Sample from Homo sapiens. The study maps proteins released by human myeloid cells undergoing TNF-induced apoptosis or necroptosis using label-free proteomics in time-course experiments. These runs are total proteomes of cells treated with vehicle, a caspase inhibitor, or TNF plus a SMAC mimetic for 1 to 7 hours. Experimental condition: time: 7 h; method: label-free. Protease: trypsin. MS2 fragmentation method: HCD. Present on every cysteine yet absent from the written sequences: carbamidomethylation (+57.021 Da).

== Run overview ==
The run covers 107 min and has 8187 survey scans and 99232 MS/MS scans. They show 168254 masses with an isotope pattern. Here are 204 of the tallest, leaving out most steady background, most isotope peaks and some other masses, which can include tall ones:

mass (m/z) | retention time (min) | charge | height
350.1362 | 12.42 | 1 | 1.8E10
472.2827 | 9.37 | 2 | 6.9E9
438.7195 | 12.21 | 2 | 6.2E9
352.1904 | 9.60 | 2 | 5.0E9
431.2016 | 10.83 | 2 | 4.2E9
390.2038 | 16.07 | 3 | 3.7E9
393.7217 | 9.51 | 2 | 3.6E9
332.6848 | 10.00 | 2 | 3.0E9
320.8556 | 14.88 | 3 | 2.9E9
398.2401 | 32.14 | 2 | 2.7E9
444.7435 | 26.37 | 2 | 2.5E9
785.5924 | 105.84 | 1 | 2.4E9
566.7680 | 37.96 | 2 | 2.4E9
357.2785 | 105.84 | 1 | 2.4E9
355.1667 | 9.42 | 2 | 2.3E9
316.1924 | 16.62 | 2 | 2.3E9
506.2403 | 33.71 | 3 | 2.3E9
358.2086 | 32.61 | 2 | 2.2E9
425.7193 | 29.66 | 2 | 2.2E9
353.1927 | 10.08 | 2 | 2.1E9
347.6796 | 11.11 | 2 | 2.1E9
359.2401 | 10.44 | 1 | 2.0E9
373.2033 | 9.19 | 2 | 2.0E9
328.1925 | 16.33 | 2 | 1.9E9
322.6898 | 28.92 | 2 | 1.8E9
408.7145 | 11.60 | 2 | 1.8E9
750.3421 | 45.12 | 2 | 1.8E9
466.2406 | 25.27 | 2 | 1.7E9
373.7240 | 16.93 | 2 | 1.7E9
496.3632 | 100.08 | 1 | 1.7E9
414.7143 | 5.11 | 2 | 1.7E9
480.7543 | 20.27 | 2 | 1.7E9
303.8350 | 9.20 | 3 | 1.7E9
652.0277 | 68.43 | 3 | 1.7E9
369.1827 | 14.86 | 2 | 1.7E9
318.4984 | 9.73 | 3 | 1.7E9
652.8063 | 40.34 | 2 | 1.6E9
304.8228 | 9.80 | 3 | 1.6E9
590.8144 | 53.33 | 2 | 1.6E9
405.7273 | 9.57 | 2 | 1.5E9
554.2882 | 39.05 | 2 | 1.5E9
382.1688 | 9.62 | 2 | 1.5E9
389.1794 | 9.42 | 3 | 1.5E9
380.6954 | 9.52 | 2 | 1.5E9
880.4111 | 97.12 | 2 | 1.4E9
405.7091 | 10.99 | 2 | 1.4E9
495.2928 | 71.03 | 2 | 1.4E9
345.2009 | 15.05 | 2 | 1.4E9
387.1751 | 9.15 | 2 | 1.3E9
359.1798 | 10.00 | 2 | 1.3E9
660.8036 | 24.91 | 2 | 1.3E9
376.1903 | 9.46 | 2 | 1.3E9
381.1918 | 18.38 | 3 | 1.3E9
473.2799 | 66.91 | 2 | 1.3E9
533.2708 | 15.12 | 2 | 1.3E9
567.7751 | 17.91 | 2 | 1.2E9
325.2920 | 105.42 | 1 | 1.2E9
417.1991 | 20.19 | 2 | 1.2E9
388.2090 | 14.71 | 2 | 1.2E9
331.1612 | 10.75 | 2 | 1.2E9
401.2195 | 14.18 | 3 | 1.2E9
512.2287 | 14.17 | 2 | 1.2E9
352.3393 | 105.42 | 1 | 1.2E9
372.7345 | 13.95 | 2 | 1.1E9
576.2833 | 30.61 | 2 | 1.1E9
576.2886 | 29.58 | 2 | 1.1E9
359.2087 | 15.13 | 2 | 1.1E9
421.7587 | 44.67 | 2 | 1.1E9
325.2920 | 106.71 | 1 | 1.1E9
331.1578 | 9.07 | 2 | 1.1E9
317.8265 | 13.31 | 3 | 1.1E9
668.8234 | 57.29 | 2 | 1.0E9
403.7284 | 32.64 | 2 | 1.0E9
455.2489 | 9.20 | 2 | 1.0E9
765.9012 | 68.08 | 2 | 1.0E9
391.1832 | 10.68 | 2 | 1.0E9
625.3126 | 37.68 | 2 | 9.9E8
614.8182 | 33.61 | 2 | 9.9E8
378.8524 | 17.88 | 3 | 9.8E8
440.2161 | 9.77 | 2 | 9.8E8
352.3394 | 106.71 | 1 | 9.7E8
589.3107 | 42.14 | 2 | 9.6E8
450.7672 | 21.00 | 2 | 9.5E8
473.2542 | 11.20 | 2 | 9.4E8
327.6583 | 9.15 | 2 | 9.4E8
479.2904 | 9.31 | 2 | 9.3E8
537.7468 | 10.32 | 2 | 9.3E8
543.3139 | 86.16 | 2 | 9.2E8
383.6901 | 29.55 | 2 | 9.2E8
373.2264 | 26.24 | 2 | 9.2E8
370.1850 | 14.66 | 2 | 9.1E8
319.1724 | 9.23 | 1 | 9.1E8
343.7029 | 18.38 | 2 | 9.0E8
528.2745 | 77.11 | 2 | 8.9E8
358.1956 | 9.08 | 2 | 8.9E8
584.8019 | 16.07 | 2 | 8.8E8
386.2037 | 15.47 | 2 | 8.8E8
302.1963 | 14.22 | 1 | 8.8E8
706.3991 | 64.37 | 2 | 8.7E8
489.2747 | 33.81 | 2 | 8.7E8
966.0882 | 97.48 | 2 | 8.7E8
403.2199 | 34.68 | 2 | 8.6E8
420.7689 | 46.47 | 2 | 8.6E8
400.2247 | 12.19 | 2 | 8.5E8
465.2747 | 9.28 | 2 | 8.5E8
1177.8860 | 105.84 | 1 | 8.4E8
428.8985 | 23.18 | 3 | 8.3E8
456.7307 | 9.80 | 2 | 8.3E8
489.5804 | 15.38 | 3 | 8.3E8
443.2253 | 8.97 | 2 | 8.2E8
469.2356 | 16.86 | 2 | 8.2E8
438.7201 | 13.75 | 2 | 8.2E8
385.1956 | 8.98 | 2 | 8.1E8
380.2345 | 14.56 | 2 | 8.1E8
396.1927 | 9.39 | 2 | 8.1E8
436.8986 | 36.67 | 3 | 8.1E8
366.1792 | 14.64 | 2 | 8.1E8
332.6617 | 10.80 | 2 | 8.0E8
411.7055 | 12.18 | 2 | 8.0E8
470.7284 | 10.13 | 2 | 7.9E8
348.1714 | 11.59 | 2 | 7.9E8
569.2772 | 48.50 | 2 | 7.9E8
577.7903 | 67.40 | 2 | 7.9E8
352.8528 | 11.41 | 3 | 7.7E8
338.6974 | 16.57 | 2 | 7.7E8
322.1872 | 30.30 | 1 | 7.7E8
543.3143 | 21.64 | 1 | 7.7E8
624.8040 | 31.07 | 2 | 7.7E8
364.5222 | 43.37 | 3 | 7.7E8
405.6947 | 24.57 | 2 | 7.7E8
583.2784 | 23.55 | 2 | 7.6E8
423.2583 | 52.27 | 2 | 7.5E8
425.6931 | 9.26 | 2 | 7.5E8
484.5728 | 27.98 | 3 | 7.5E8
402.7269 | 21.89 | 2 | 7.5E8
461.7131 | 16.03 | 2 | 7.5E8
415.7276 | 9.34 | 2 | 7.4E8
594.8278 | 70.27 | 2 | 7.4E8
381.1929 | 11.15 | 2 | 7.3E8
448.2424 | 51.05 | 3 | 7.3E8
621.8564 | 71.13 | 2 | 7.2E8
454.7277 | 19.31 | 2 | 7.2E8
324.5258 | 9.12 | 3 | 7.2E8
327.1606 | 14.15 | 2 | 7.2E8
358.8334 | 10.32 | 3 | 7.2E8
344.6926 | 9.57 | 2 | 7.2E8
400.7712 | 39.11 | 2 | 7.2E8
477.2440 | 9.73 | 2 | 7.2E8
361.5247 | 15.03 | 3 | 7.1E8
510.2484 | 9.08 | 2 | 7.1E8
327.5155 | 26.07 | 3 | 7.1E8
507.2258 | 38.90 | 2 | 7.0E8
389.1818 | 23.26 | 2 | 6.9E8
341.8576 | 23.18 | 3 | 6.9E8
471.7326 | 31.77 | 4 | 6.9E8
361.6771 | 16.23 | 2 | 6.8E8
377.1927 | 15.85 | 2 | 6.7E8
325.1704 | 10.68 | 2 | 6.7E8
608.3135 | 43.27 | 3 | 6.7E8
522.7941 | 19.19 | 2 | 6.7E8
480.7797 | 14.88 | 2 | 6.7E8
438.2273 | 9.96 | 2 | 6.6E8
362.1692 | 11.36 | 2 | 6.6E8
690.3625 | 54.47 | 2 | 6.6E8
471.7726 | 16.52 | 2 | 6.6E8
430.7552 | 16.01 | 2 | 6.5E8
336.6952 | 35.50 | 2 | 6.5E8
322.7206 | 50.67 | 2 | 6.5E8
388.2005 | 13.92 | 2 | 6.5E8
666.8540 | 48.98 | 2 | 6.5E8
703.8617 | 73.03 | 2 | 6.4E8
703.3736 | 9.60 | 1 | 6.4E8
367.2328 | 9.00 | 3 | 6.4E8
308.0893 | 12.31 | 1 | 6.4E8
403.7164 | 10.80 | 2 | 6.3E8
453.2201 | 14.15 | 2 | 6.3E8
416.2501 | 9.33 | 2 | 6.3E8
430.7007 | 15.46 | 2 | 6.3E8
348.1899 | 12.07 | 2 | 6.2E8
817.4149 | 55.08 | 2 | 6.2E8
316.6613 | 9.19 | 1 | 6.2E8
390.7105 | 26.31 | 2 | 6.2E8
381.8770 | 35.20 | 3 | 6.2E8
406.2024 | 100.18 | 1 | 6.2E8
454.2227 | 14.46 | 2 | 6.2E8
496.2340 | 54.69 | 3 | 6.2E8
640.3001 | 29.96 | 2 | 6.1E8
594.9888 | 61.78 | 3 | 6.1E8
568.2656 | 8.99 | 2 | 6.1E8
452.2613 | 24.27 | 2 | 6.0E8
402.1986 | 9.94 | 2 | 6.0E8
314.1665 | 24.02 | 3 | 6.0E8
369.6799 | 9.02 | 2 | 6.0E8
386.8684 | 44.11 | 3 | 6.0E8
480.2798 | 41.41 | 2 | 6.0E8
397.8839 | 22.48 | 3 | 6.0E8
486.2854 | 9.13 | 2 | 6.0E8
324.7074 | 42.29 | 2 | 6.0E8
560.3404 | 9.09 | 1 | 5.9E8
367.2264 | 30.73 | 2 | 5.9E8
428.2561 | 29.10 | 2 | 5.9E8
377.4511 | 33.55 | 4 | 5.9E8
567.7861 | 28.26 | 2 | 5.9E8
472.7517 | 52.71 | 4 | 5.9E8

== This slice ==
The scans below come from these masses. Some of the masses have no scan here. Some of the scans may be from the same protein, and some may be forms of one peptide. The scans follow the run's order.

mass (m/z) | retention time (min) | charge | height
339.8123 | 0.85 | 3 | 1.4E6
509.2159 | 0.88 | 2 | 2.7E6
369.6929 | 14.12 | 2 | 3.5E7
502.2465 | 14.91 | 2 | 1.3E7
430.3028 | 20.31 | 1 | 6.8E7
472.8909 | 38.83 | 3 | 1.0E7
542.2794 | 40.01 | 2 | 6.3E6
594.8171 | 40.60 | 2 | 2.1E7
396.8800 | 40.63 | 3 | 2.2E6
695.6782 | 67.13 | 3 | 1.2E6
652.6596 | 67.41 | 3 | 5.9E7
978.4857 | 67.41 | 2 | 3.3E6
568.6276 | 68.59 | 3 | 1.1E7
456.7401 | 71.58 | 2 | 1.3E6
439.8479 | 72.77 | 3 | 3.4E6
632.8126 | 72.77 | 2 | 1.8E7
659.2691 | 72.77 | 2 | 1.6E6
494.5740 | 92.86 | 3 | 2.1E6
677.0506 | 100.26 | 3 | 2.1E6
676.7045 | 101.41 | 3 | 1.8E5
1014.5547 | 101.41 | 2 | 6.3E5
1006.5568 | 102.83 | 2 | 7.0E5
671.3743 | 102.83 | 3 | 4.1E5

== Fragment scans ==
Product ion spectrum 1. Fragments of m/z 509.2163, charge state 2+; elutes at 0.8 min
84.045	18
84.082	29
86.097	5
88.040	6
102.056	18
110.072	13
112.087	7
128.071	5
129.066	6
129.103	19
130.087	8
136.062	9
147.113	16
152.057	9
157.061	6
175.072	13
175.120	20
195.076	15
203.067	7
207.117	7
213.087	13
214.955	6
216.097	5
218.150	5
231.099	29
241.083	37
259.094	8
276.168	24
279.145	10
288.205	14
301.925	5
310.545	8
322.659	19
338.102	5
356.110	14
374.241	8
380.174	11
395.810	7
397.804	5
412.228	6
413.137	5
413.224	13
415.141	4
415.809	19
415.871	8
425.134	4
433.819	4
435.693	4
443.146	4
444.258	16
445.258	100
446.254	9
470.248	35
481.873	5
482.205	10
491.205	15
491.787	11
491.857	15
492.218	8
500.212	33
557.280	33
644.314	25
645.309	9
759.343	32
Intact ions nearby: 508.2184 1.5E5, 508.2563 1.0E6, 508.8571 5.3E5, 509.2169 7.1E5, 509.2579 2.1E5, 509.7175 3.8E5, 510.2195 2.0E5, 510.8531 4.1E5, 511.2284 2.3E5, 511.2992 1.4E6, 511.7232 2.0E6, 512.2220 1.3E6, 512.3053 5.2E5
Fragment annotation: [(175.120, "y1"), (276.168, "y2"), (413.224, "y3"), (470.248, "y4"), (557.280, "y5"), (279.145, "y5 2+"), (644.314, "y6"), (322.659, "y6 2+"), (759.343, "y7"), (380.174, "y7 2+"), (259.094, "b2"), (435.693, "y8-H2O 2+"), (241.083, "b2-H2O"), (356.110, "b3-H2O"), (443.146, "b4-H2O"), (102.056, "a1"), (231.099, "a2"), (500.212, "precursor-H2O 2+"), (157.061, "internal SS-H2O"), (175.072, "internal SS"), (203.067, "internal DS"), (84.045, "imm(E-H2O)"), (88.040, "imm(D)"), (110.072, "imm(H)"), (112.087, "imm(R-NH3)")]
Sequences that fit: {"EEDSSGHTR": "99%"}
Source protein: DNA mismatch repair protein Msh6 (MSH6, P52701)

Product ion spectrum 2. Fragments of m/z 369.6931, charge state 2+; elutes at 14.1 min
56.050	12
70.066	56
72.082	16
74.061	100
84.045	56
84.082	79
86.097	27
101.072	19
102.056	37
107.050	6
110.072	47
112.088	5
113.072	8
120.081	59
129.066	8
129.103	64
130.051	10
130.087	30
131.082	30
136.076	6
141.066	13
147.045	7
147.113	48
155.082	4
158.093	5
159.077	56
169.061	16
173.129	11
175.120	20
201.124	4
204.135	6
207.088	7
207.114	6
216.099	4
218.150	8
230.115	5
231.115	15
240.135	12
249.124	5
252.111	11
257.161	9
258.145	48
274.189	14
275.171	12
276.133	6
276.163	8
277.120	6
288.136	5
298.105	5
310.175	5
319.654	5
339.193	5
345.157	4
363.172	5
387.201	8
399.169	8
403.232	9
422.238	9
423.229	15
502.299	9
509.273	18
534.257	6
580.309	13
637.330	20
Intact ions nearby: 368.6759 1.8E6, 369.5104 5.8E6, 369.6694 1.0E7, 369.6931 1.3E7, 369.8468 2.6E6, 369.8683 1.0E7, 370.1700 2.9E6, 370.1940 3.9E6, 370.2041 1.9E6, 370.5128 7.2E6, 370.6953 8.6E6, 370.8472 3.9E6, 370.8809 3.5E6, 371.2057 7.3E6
Fragment annotation: [(147.113, "y1"), (275.171, "y2"), (422.238, "y3"), (509.273, "y4"), (580.309, "y5"), (637.330, "y6"), (159.077, "b2"), (230.115, "b3"), (129.103, "y1-H2O"), (130.087, "y1-NH3"), (257.161, "y2-H2O"), (258.145, "y2-NH3"), (141.066, "b2-H2O"), (74.061, "a1"), (131.082, "a2"), (216.099, "internal GAS"), (84.045, "imm(Q-NH3)"), (84.082, "imm(K-NH3)"), (101.072, "imm(Q)"), (120.081, "imm(F)")]
Sequences that fit: {"TGASFQK": "99%"}
Source protein: Secretory carrier-associated membrane protein 3 (SCAMP3, O14828)

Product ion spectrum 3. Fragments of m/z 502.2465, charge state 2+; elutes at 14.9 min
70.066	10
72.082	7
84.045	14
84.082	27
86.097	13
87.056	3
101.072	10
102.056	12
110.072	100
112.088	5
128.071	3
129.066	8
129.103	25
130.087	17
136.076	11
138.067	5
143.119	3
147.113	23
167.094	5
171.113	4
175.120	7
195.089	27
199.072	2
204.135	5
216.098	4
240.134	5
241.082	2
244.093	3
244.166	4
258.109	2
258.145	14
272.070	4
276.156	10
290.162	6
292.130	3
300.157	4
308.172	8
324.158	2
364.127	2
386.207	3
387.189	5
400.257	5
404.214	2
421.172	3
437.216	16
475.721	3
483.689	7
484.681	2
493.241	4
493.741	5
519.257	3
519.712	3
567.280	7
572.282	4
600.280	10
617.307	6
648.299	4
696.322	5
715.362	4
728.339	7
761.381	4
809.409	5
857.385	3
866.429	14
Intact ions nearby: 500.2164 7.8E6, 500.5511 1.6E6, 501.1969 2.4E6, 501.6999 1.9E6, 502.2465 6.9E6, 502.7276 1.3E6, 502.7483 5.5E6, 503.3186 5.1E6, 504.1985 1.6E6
Fragment annotation: [(147.113, "y1"), (276.156, "y2"), (404.214, "y3"), (567.280, "y4"), (696.322, "y5"), (809.409, "y6"), (866.429, "y7"), (195.089, "b2"), (308.172, "b3"), (437.216, "b4"), (600.280, "b5"), (728.339, "b6"), (857.385, "b7"), (129.103, "y1-H2O"), (130.087, "y1-NH3"), (258.145, "y2-H2O"), (386.207, "y3-H2O"), (387.189, "y3-NH3"), (290.162, "b3-H2O"), (167.094, "a2"), (572.282, "a5"), (493.241, "precursor-H2O 2+"), (143.119, "internal GI-CO"), (171.113, "internal GI"), (258.109, "internal QE"), (292.130, "internal YQ"), (300.157, "internal GIE"), (421.172, "internal EYQ"), (84.045, "imm(E-H2O)"), (84.082, "imm(K-NH3)"), (86.097, "imm(L/I)"), (101.072, "imm(Q)"), (102.056, "imm(E)"), (110.072, "imm(H)"), (136.076, "imm(Y)"), (493.741, "precursor-H2O 2+ iso1")]
Sequences that fit: {"HGIEYQEK": "99%"}
Source protein: Acyl-CoA 6-desaturase (FADS2, O95864)

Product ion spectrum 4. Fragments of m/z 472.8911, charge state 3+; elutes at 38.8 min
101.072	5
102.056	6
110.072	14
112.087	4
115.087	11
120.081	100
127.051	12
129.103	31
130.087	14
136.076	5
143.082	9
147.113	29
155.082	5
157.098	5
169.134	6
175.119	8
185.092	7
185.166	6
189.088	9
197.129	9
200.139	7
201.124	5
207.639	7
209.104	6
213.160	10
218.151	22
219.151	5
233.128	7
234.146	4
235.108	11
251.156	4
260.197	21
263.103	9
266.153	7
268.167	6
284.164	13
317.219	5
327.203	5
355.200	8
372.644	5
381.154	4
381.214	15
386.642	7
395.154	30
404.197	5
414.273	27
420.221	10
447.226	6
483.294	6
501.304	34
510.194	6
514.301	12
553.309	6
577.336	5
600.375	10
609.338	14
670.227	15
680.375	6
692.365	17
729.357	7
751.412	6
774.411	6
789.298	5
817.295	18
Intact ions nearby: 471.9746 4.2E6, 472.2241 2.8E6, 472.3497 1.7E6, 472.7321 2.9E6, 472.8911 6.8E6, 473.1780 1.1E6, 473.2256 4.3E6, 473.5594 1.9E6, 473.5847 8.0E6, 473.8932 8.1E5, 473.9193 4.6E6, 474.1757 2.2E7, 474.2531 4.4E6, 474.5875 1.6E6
Fragment annotation: [(147.113, "y1"), (218.151, "y2"), (317.219, "y3"), (414.273, "y4"), (207.639, "y4 2+"), (501.304, "y5"), (251.156, "y5 2+"), (600.375, "y6"), (381.154, "b4"), (510.194, "b5"), (670.227, "b6"), (817.295, "b7"), (129.103, "y1-H2O"), (130.087, "y1-NH3"), (200.139, "y2-H2O"), (201.124, "y2-NH3"), (483.294, "y5-H2O"), (789.298, "a7"), (157.098, "internal SP-CO"), (169.134, "internal PV-CO"), (185.092, "internal SP"), (197.129, "internal PV"), (209.104, "internal AH"), (268.167, "internal PVA"), (355.200, "internal SPVA"), (102.056, "imm(E)"), (110.072, "imm(H)"), (120.081, "imm(F)")]
Sequences that fit: {"GDAHECFVSPVAK": "99%"}
Source protein: Monofunctional C1-tetrahydrofolate synthase, mitochondrial (MTHFD1L, Q6UB35)

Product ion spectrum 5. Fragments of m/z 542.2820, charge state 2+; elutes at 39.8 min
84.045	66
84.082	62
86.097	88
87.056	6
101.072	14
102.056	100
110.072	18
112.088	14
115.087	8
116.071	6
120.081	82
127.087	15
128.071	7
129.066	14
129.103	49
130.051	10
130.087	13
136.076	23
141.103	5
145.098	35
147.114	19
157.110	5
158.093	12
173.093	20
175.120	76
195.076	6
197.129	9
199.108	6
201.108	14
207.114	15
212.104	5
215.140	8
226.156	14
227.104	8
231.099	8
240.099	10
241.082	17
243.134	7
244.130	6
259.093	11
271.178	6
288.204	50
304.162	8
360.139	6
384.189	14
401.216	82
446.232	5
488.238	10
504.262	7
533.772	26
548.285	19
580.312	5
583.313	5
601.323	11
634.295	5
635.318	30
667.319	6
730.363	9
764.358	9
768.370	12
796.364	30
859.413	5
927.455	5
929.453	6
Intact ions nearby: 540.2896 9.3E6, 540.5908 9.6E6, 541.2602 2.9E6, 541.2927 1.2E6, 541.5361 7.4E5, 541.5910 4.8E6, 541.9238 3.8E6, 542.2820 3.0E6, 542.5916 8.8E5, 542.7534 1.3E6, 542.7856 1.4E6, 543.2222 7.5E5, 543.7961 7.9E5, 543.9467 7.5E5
Fragment annotation: [(175.120, "y1"), (288.204, "y2"), (580.312, "y4"), (927.455, "y7"), (504.262, "b4"), (667.319, "b5"), (796.364, "b6"), (157.110, "y1-H2O"), (158.093, "y1-NH3"), (271.178, "y2-NH3"), (768.370, "a6"), (533.772, "precursor-NH3 2+"), (84.045, "imm(E-H2O)"), (86.097, "imm(L/I)"), (102.056, "imm(E)"), (112.088, "imm(R-NH3)"), (120.081, "imm(F)"), (136.076, "imm(Y)")]
Sequences that fit: {"RAFEYEIR": "99%"}
Source protein: Mitotic checkpoint serine/threonine-protein kinase BUB1 beta (BUB1B, O60566)

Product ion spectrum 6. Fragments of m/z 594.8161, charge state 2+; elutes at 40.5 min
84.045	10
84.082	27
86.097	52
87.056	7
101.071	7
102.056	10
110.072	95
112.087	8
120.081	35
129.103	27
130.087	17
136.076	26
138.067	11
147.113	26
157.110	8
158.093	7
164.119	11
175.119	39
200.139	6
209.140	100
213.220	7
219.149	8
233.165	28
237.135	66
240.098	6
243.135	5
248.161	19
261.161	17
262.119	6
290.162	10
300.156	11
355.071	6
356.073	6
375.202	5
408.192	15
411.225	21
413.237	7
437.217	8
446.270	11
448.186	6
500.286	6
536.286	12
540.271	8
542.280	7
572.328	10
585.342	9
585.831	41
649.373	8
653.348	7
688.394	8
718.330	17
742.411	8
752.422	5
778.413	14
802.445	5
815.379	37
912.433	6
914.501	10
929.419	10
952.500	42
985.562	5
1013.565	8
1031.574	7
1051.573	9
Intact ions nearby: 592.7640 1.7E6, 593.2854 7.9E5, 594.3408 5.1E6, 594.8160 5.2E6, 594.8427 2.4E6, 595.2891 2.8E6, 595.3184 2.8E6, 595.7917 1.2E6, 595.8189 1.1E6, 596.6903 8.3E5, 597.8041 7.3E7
Fragment annotation: [(147.113, "y1"), (248.161, "y2"), (411.225, "y3"), (540.271, "y4"), (653.348, "y5"), (752.422, "y6"), (952.500, "y8"), (1051.573, "y9"), (237.135, "b2"), (437.217, "b4"), (536.286, "b5"), (649.373, "b6"), (778.413, "b7"), (129.103, "y1-H2O"), (130.087, "y1-NH3"), (290.162, "b3-H2O"), (209.140, "a2"), (243.135, "internal LE"), (300.156, "internal VAE"), (84.045, "imm(E-H2O)"), (84.082, "imm(K-NH3)"), (86.097, "imm(L/I)"), (102.056, "imm(E)"), (110.072, "imm(H)"), (136.076, "imm(Y)")]
Sequences that fit: {"HVAEVLEYTK": "99%"}
Source protein: Eukaryotic translation initiation factor 2 subunit 1 (EIF2S1, P05198)
Further peaks fit a co-eluting peptide: RLTELETAVR/2 at m/z 594.34, with y1 175.119, y4 446.270, b4 500.286, b6 742.411, b8 914.501, b9 1013.565, y9 1031.574

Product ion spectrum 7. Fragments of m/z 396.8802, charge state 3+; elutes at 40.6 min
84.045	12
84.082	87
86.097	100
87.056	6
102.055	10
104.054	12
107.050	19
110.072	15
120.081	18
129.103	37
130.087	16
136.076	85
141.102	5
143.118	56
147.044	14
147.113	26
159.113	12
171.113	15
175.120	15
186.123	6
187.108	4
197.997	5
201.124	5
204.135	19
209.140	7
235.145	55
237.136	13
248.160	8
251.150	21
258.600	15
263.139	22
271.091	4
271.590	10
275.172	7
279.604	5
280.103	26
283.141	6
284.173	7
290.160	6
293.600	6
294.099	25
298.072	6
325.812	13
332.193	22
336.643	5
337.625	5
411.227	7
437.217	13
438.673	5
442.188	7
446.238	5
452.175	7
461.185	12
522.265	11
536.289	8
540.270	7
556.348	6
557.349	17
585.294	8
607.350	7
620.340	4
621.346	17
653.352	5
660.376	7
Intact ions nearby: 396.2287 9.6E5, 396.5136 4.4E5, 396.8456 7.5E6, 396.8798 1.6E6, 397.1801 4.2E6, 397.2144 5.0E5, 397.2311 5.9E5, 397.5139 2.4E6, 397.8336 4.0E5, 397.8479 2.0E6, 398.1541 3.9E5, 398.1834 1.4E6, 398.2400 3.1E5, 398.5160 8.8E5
Same neutral mass as scan 6, in a different charge state and at about the same time. The peaks in common include that scan's b2, b4, b5, y1, y2, y3, y4 and y5.
Fragment annotation: [(147.113, "y1"), (248.160, "y2"), (411.227, "y3"), (540.270, "y4"), (653.352, "y5"), (237.136, "b2"), (437.217, "b4"), (536.289, "b5"), (129.103, "y1-H2O"), (130.087, "y1-NH3"), (522.265, "y4-H2O"), (290.160, "b3-H2O"), (209.140, "a2"), (84.045, "imm(E-H2O)"), (84.082, "imm(K-NH3)"), (86.097, "imm(L/I)"), (102.055, "imm(E)"), (110.072, "imm(H)"), (136.076, "imm(Y)")]
Sequences that fit: {"HVAEVLEYTK": "99%"}
Source protein: Eukaryotic translation initiation factor 2 subunit 1 (EIF2S1, P05198)

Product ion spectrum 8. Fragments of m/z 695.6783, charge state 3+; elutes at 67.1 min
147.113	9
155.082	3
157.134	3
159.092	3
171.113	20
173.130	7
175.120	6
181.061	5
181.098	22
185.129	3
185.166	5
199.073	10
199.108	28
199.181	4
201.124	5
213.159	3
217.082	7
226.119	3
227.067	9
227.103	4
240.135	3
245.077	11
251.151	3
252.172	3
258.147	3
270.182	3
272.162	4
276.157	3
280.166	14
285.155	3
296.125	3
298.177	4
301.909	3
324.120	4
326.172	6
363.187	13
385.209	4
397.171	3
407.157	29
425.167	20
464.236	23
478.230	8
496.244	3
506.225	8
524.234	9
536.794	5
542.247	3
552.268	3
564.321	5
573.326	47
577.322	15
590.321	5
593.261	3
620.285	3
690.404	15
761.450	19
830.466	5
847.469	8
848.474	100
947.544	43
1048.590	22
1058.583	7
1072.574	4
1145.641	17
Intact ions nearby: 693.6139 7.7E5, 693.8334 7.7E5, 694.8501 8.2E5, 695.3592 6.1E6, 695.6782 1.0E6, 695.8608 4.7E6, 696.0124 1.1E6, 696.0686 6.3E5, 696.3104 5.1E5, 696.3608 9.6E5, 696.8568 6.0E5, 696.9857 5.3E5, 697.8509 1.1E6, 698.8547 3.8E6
Fragment annotation: [(175.120, "y1"), (590.321, "y5"), (847.469, "y8"), (1072.574, "y10"), (536.794, "y10 2+")]
Sequences that fit: {"SDTGTPEPLDPQGSLSLSQR": "60%", "another sequence or form": "40%"}
Source protein: Rho GTPase-activating protein 9 (ARHGAP9, Q9BRR9), if the peptide is right
Further peaks fit a co-eluting peptide: EDPTVSALLTSEK/2 at m/z 695.36, with y1 147.113, b2 245.077, y2 276.157, y3 363.187, y4 464.236, b5 542.247, y5 577.322, y6 690.404, y8 848.474, y9 947.544, y10 1048.590, y11 1145.641

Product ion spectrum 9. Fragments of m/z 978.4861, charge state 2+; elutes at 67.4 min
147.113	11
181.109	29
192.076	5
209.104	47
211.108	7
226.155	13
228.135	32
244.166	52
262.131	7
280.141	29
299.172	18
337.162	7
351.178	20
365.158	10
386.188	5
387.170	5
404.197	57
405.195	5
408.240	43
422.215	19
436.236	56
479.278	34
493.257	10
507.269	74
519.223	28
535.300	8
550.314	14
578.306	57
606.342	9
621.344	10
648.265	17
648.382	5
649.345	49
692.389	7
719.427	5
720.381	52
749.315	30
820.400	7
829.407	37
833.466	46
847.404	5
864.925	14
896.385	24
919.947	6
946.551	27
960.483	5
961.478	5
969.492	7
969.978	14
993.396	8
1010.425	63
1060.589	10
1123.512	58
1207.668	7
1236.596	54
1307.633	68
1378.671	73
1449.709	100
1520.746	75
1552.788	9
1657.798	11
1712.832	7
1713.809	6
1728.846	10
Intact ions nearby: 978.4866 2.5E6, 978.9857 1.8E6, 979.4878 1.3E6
Fragment annotation: [(147.113, "y1"), (244.166, "y2"), (404.197, "y3"), (519.223, "y4"), (648.265, "y5"), (749.315, "y6"), (896.385, "y7"), (1010.425, "y8"), (1123.512, "y9"), (1236.596, "y10"), (1307.633, "y11"), (1378.671, "y12"), (1449.709, "y13"), (1520.746, "y14"), (1657.798, "y15"), (829.407, "y15 2+"), (1728.846, "y16"), (864.925, "y16 2+"), (228.135, "b2"), (299.172, "b3"), (436.236, "b4"), (507.269, "b5"), (578.306, "b6"), (649.345, "b7"), (720.381, "b8"), (833.466, "b9"), (946.551, "b10"), (1060.589, "b11"), (1207.668, "b12"), (1552.788, "b15"), (226.155, "y2-H2O"), (386.188, "y3-H2O"), (387.170, "y3-NH3"), (993.396, "y8-NH3"), (820.400, "y15-H2O 2+"), (919.947, "y17-H2O 2+"), (211.108, "b2-NH3"), (408.240, "a4"), (550.314, "a6"), (692.389, "a8"), (969.492, "precursor-H2O 2+"), (969.978, "precursor-NH3 2+"), (181.109, "internal AH-CO"), (209.104, "internal AH"), (280.141, "internal AHA"), (337.162, "internal QAH"), (351.178, "internal AHAA")]
Sequences that fit: {"VQAHAAAALINFTEDCPK": "99%"}
Source protein: Importin-5 (IPO5, O00410)

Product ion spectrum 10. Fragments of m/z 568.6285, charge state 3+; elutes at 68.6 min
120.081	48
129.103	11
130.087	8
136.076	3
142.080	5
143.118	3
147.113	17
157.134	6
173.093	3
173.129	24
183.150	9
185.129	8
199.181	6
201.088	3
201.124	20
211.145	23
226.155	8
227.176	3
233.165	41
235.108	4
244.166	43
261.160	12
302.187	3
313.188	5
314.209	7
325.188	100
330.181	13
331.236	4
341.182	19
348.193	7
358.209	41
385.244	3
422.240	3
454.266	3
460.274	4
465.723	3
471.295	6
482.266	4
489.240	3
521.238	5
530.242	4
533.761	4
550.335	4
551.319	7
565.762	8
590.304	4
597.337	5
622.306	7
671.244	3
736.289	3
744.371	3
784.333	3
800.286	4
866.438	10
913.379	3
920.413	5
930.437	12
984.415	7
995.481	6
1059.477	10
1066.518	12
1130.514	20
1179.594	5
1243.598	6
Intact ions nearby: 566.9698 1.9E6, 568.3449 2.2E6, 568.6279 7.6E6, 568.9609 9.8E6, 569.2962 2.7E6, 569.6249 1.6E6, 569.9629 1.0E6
Fragment annotation: [(147.113, "y1"), (331.236, "y3"), (460.274, "y4"), (597.337, "y5"), (744.371, "y6"), (930.437, "y8"), (465.723, "y8 2+"), (1059.477, "y9"), (530.242, "y9 2+"), (1130.514, "y10"), (565.762, "y10 2+"), (1243.598, "y11"), (622.306, "y11 2+"), (261.160, "b2"), (348.193, "b3"), (129.103, "y1-H2O"), (130.087, "y1-NH3"), (314.209, "y3-NH3"), (866.438, "y8-CH4SO"), (995.481, "y9-CH4SO"), (521.238, "y9-H2O 2+"), (1066.518, "y10-CH4SO"), (533.761, "y10-CH4SO 2+"), (1179.594, "y11-CH4SO"), (590.304, "y11-CH4SO 2+"), (330.181, "b3-H2O"), (233.165, "a2"), (385.244, "internal SIIA"), (120.081, "imm(F)")]
Sequences that fit: {"IFSIIAEGEM(+15.99)HEAIK": "99%"}
Source protein: Importin-5 (IPO5, O00410)

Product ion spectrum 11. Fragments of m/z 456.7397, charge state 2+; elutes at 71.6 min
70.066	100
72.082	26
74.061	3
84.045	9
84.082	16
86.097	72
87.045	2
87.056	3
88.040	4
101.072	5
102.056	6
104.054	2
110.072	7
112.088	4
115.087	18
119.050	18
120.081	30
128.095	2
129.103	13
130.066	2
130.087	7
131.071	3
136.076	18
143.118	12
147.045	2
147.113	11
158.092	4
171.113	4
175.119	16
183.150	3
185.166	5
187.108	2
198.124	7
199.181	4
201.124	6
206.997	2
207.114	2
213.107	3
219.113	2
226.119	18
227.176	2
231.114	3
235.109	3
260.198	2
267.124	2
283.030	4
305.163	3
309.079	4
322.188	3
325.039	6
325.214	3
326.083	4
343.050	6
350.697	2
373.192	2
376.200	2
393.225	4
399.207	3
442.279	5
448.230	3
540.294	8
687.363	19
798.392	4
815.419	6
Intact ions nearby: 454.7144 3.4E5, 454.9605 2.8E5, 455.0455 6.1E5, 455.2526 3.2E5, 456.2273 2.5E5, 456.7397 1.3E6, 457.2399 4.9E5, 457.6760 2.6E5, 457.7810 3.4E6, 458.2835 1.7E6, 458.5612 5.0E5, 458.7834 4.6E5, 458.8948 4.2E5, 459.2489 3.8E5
Fragment annotation: [(175.119, "y1"), (322.188, "y2"), (393.225, "y3"), (540.294, "y4"), (687.363, "y5"), (815.419, "y6"), (226.119, "b2"), (373.192, "b3"), (158.092, "y1-NH3"), (305.163, "y2-NH3"), (376.200, "y3-NH3"), (798.392, "y6-NH3"), (198.124, "a2"), (448.230, "precursor-NH3 2+"), (219.113, "internal FA"), (70.066, "imm(P)"), (84.045, "imm(Q-NH3)"), (101.072, "imm(Q)"), (112.088, "imm(R-NH3)"), (120.081, "imm(F)")]
Sequences that fit: {"PQFFAFR": "99%"}
Source protein: TBC1 domain family member 13 (TBC1D13, Q9NVG8)

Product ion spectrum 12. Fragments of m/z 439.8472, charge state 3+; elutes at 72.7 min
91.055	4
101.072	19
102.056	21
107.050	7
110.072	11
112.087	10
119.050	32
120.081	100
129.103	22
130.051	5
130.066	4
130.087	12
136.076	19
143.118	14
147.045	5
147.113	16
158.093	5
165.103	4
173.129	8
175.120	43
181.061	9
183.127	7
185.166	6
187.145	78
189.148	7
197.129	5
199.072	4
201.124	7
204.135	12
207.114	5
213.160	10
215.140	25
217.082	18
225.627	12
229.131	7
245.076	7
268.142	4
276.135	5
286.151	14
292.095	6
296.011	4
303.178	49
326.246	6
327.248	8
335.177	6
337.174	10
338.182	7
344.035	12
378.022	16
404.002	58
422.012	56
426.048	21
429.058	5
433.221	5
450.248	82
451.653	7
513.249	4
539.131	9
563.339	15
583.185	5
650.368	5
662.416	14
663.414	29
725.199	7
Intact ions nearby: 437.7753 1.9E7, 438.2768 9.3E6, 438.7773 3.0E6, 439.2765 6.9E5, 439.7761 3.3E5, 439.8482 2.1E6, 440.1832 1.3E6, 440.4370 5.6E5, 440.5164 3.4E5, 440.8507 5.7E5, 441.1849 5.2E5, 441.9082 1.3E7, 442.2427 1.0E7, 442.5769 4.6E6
Fragment annotation: [(175.120, "y1"), (303.178, "y2"), (450.248, "y3"), (225.627, "y3 2+"), (650.368, "y5"), (426.048, "b3"), (539.131, "b4"), (158.093, "y1-NH3"), (286.151, "y2-NH3"), (433.221, "y3-NH3"), (101.072, "imm(Q)"), (102.056, "imm(E)"), (112.087, "imm(R-NH3)"), (120.081, "imm(F)")]
Sequences that fit: {"DEQLESLFQR plus an iron(III) ion in place of three protons (+52.911 Da), site not determined": "90%"}
Source protein: Eukaryotic translation initiation factor 2 subunit 1 (EIF2S1, P05198)

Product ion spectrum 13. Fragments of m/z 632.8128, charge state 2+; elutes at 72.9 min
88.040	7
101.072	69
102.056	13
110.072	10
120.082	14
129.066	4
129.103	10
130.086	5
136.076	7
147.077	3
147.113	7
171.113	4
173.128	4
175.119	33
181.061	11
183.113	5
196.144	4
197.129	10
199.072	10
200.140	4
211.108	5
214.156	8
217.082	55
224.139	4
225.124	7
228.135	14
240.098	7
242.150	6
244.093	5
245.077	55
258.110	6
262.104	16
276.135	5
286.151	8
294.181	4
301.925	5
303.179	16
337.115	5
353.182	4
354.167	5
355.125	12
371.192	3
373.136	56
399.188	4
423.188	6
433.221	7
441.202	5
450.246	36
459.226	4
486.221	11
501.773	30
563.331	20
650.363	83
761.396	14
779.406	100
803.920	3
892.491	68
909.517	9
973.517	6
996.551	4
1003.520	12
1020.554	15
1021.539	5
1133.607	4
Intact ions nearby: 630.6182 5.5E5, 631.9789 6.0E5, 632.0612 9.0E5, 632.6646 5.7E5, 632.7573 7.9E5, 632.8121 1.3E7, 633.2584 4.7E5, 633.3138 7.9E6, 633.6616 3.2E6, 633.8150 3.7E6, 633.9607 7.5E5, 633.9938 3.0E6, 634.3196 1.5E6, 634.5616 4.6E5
Relative to scan 12, this peptide measures about 52.91 Da lighter. The peaks in common include that scan's y1, y2, y3 and y5. Moved by the same mass: that scan's b3 to 373.136, b4 to 486.221.
Fragment annotation: [(175.119, "y1"), (303.179, "y2"), (450.246, "y3"), (563.331, "y4"), (650.363, "y5"), (779.406, "y6"), (892.491, "y7"), (1020.554, "y8"), (245.077, "b2"), (373.136, "b3"), (486.221, "b4"), (286.151, "y2-NH3"), (433.221, "y3-NH3"), (761.396, "y6-H2O"), (1003.520, "y8-NH3"), (501.773, "y8-H2O 2+"), (355.125, "b3-H2O"), (88.040, "a1"), (217.082, "a2"), (214.156, "internal QL-CO"), (240.098, "internal EQ-H2O"), (242.150, "internal QL"), (258.110, "internal EQ"), (276.135, "internal FQ"), (353.182, "internal EQL-H2O"), (371.192, "internal EQL"), (101.072, "imm(Q)"), (102.056, "imm(E)"), (120.082, "imm(F)")]
Sequences that fit: {"DEQLESLFQR": "99%"}
Source protein: Eukaryotic translation initiation factor 2 subunit 1 (EIF2S1, P05198)

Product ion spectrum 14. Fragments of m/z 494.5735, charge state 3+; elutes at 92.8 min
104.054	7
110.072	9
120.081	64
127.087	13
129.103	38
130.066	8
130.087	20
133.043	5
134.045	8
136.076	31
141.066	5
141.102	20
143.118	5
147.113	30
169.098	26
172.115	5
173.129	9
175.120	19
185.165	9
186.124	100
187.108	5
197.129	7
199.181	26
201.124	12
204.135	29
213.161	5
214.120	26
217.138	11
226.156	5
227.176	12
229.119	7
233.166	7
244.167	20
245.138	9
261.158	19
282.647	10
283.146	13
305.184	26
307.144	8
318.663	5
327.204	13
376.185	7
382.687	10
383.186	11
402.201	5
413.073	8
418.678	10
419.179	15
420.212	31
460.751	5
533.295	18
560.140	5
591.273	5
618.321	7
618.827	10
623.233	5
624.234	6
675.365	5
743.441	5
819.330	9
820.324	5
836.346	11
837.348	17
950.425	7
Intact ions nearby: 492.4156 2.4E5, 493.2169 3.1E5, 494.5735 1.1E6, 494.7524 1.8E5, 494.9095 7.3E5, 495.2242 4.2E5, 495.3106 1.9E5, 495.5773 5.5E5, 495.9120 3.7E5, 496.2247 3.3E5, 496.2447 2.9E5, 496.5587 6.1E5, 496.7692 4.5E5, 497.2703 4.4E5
Fragment annotation: [(147.113, "y1"), (204.135, "y2"), (305.184, "y3"), (420.212, "y4"), (533.295, "y5"), (214.120, "b2"), (327.204, "b3"), (836.346, "b7"), (129.103, "y1-H2O"), (130.087, "y1-NH3"), (187.108, "y2-NH3"), (402.201, "y4-H2O"), (186.124, "a2")]
Sequences that fit: {"NVLIVEDIIDTGK and an iron(III) ion in place of three protons (+52.911 Da), position not fixed by the fragments": "90%"}
Source protein: Hypoxanthine-guanine phosphoribosyltransferase (HPRT1, P00492)

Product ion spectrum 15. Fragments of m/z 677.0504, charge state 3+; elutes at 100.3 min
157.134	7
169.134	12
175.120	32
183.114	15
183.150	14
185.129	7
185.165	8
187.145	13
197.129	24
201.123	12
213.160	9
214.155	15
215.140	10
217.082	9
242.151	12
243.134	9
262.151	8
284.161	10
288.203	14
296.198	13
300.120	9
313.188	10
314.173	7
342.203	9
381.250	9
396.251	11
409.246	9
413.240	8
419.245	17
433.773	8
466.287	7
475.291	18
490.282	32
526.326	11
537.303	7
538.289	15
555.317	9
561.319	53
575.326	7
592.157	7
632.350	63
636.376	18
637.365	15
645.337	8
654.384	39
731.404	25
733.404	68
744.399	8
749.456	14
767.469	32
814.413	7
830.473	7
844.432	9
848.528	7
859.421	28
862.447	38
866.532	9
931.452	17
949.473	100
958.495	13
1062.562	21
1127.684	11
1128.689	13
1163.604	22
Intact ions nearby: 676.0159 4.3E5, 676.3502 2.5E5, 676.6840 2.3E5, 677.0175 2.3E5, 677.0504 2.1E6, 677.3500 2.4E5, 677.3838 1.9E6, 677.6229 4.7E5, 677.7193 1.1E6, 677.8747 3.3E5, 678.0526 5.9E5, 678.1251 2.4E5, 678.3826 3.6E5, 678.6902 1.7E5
Fragment annotation: [(175.120, "y1"), (288.203, "y2"), (419.245, "y3"), (490.282, "y4"), (561.319, "y5"), (632.350, "y6"), (733.404, "y7"), (862.447, "y8"), (949.473, "y9"), (1062.562, "y10"), (1163.604, "y11"), (242.151, "b2"), (313.188, "b3"), (555.317, "b5"), (654.384, "b6"), (767.469, "b7"), (866.532, "b8"), (844.432, "y8-H2O"), (409.246, "b4-NH3"), (537.303, "b5-H2O"), (538.289, "b5-NH3"), (636.376, "b6-H2O"), (637.365, "b6-NH3"), (749.456, "b7-H2O"), (848.528, "b8-H2O"), (214.155, "a2"), (157.134, "internal LA-CO"), (183.114, "internal VT-H2O"), (185.129, "internal LA"), (185.165, "internal VI-CO"), (187.145, "internal TL-CO"), (197.129, "internal TL-H2O"), (201.123, "internal VT"), (213.160, "internal VI"), (215.140, "internal TL"), (217.082, "internal SE"), (243.134, "internal LE"), (314.173, "internal ALE"), (342.203, "internal LEV"), (413.240, "internal ALEV")]
Sequences that fit: {"QLALEVIVTLSETAAAMLR": "99%"}
Source protein: Importin-5 (IPO5, O00410)

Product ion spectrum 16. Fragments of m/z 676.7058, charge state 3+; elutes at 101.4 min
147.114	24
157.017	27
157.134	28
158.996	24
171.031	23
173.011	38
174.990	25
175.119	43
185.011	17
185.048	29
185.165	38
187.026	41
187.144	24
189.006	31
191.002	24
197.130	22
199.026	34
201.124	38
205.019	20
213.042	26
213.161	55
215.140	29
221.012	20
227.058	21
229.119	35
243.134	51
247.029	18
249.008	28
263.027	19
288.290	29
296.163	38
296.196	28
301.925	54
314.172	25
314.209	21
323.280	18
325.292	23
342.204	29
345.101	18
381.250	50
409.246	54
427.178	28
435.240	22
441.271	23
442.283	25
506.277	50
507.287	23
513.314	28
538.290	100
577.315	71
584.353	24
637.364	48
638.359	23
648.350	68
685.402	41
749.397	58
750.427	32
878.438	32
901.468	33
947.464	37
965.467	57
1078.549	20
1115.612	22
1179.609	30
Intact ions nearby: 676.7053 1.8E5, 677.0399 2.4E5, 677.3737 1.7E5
Fragment annotation: [(175.119, "y1"), (435.240, "y3"), (506.277, "y4"), (577.315, "y5"), (648.350, "y6"), (749.397, "y7"), (878.438, "y8"), (965.467, "y9"), (1078.549, "y10"), (1179.609, "y11"), (296.163, "b3"), (409.246, "b4"), (538.290, "b5"), (637.364, "b6"), (750.427, "b7"), (513.314, "y5-CH4SO"), (584.353, "y6-CH4SO"), (685.402, "y7-CH4SO"), (947.464, "y9-H2O"), (1115.612, "y11-CH4SO"), (197.130, "a2"), (381.250, "a4"), (296.196, "internal IVT-H2O"), (314.172, "internal ALE"), (314.209, "internal IVT"), (342.204, "internal LEV"), (441.271, "internal EVIV")]
Sequences that fit: {"(-17.03)-QLALEVIVTLSETAAAM(+15.99)LR": "99%"}
Source protein: Importin-5 (IPO5, O00410)

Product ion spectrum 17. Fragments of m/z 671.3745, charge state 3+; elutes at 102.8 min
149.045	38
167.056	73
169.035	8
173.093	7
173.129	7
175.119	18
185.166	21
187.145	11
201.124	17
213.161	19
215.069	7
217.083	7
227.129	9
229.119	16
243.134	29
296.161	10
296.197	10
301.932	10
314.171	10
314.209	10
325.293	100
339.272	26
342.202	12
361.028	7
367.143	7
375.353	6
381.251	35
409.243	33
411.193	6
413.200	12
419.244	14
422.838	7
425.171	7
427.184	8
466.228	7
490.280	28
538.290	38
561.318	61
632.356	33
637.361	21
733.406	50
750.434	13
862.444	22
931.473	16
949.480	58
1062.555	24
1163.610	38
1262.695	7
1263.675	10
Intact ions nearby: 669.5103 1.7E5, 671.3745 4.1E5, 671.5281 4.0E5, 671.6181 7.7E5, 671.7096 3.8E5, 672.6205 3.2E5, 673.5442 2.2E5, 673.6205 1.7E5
Relative to scan 16, this peptide measures about 15.99 Da lighter. Shared peaks include that scan's b3, b4, b5, b6, b7 and y1. Shifted by that mass: scan 16's y3 to 419.244, y4 to 490.280, y5 to 561.318, y6 to 632.356, y7 to 733.406.
Fragment annotation: [(175.119, "y1"), (419.244, "y3"), (490.280, "y4"), (561.318, "y5"), (632.356, "y6"), (733.406, "y7"), (862.444, "y8"), (949.480, "y9"), (1062.555, "y10"), (1163.610, "y11"), (1262.695, "y12"), (296.161, "b3"), (409.243, "b4"), (538.290, "b5"), (637.361, "b6"), (750.434, "b7"), (931.473, "y9-H2O"), (381.251, "a4"), (173.093, "internal TA"), (173.129, "internal VT-CO"), (185.166, "internal VI-CO"), (201.124, "internal VT"), (213.161, "internal VI"), (217.083, "internal SE"), (229.119, "internal EV"), (243.134, "internal LE"), (296.197, "internal IVT-H2O"), (314.171, "internal ALE"), (314.209, "internal IVT"), (342.202, "internal LEV")]
Sequences that fit: {"(-17.03)-QLALEVIVTLSETAAAMLR": "99%"}
Source protein: Importin-5 (IPO5, O00410)

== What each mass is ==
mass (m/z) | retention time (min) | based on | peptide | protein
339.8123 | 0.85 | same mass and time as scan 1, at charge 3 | EEDSSGHTR | MSH6
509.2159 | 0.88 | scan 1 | EEDSSGHTR | MSH6
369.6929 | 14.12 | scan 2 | TGASFQK | SCAMP3
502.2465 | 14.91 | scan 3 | HGIEYQEK | FADS2
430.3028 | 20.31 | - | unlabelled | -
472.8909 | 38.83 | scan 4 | GDAHECFVSPVAK | MTHFD1L
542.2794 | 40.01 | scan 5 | RAFEYEIR | BUB1B
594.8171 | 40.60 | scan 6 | HVAEVLEYTK | EIF2S1
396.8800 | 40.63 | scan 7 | HVAEVLEYTK | EIF2S1
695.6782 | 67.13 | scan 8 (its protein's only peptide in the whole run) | SDTGTPEPLDPQGSLSLSQR (uncertain) | ARHGAP9, if the peptide is right (rests on one peptide)
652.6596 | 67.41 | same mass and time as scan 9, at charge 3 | VQAHAAAALINFTEDCPK | IPO5
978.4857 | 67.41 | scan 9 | VQAHAAAALINFTEDCPK | IPO5
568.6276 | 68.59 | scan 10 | IFSIIAEGEM(+15.99)HEAIK | IPO5
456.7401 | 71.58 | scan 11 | PQFFAFR | TBC1D13
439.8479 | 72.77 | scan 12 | DEQLESLFQR + an iron(III) ion in place of three protons (+52.911 Da) (site open) | EIF2S1
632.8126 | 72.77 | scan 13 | DEQLESLFQR | EIF2S1
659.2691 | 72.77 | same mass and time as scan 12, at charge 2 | DEQLESLFQR plus an iron(III) ion in place of three protons (+52.911 Da), site not determined | EIF2S1
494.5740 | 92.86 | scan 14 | NVLIVEDIIDTGK, carrying an iron(III) ion in place of three protons (+52.911 Da) at an undetermined site | HPRT1
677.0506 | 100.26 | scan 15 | QLALEVIVTLSETAAAMLR | IPO5
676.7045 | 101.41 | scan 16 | (-17.03)-QLALEVIVTLSETAAAM(+15.99)LR | IPO5
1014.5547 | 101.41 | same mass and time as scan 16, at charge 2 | (-17.03)-QLALEVIVTLSETAAAM(+15.99)LR | IPO5
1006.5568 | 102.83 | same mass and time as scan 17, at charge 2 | (-17.03)-QLALEVIVTLSETAAAMLR | IPO5
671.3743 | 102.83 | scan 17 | (-17.03)-QLALEVIVTLSETAAAMLR | IPO5

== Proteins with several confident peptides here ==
- Scans 6, 7, 12 and 13: 2 peptides of Eukaryotic translation initiation factor 2 subunit 1 (EIF2S1, P05198). These scans cover residues 114-133 of its 315 residues.
- Scans 9, 10, 15, 16 and 17: 3 peptides of Importin-5 (IPO5, O00410). These scans cover residues 277-295, 458-475 and 1038-1052 of its 1097 residues.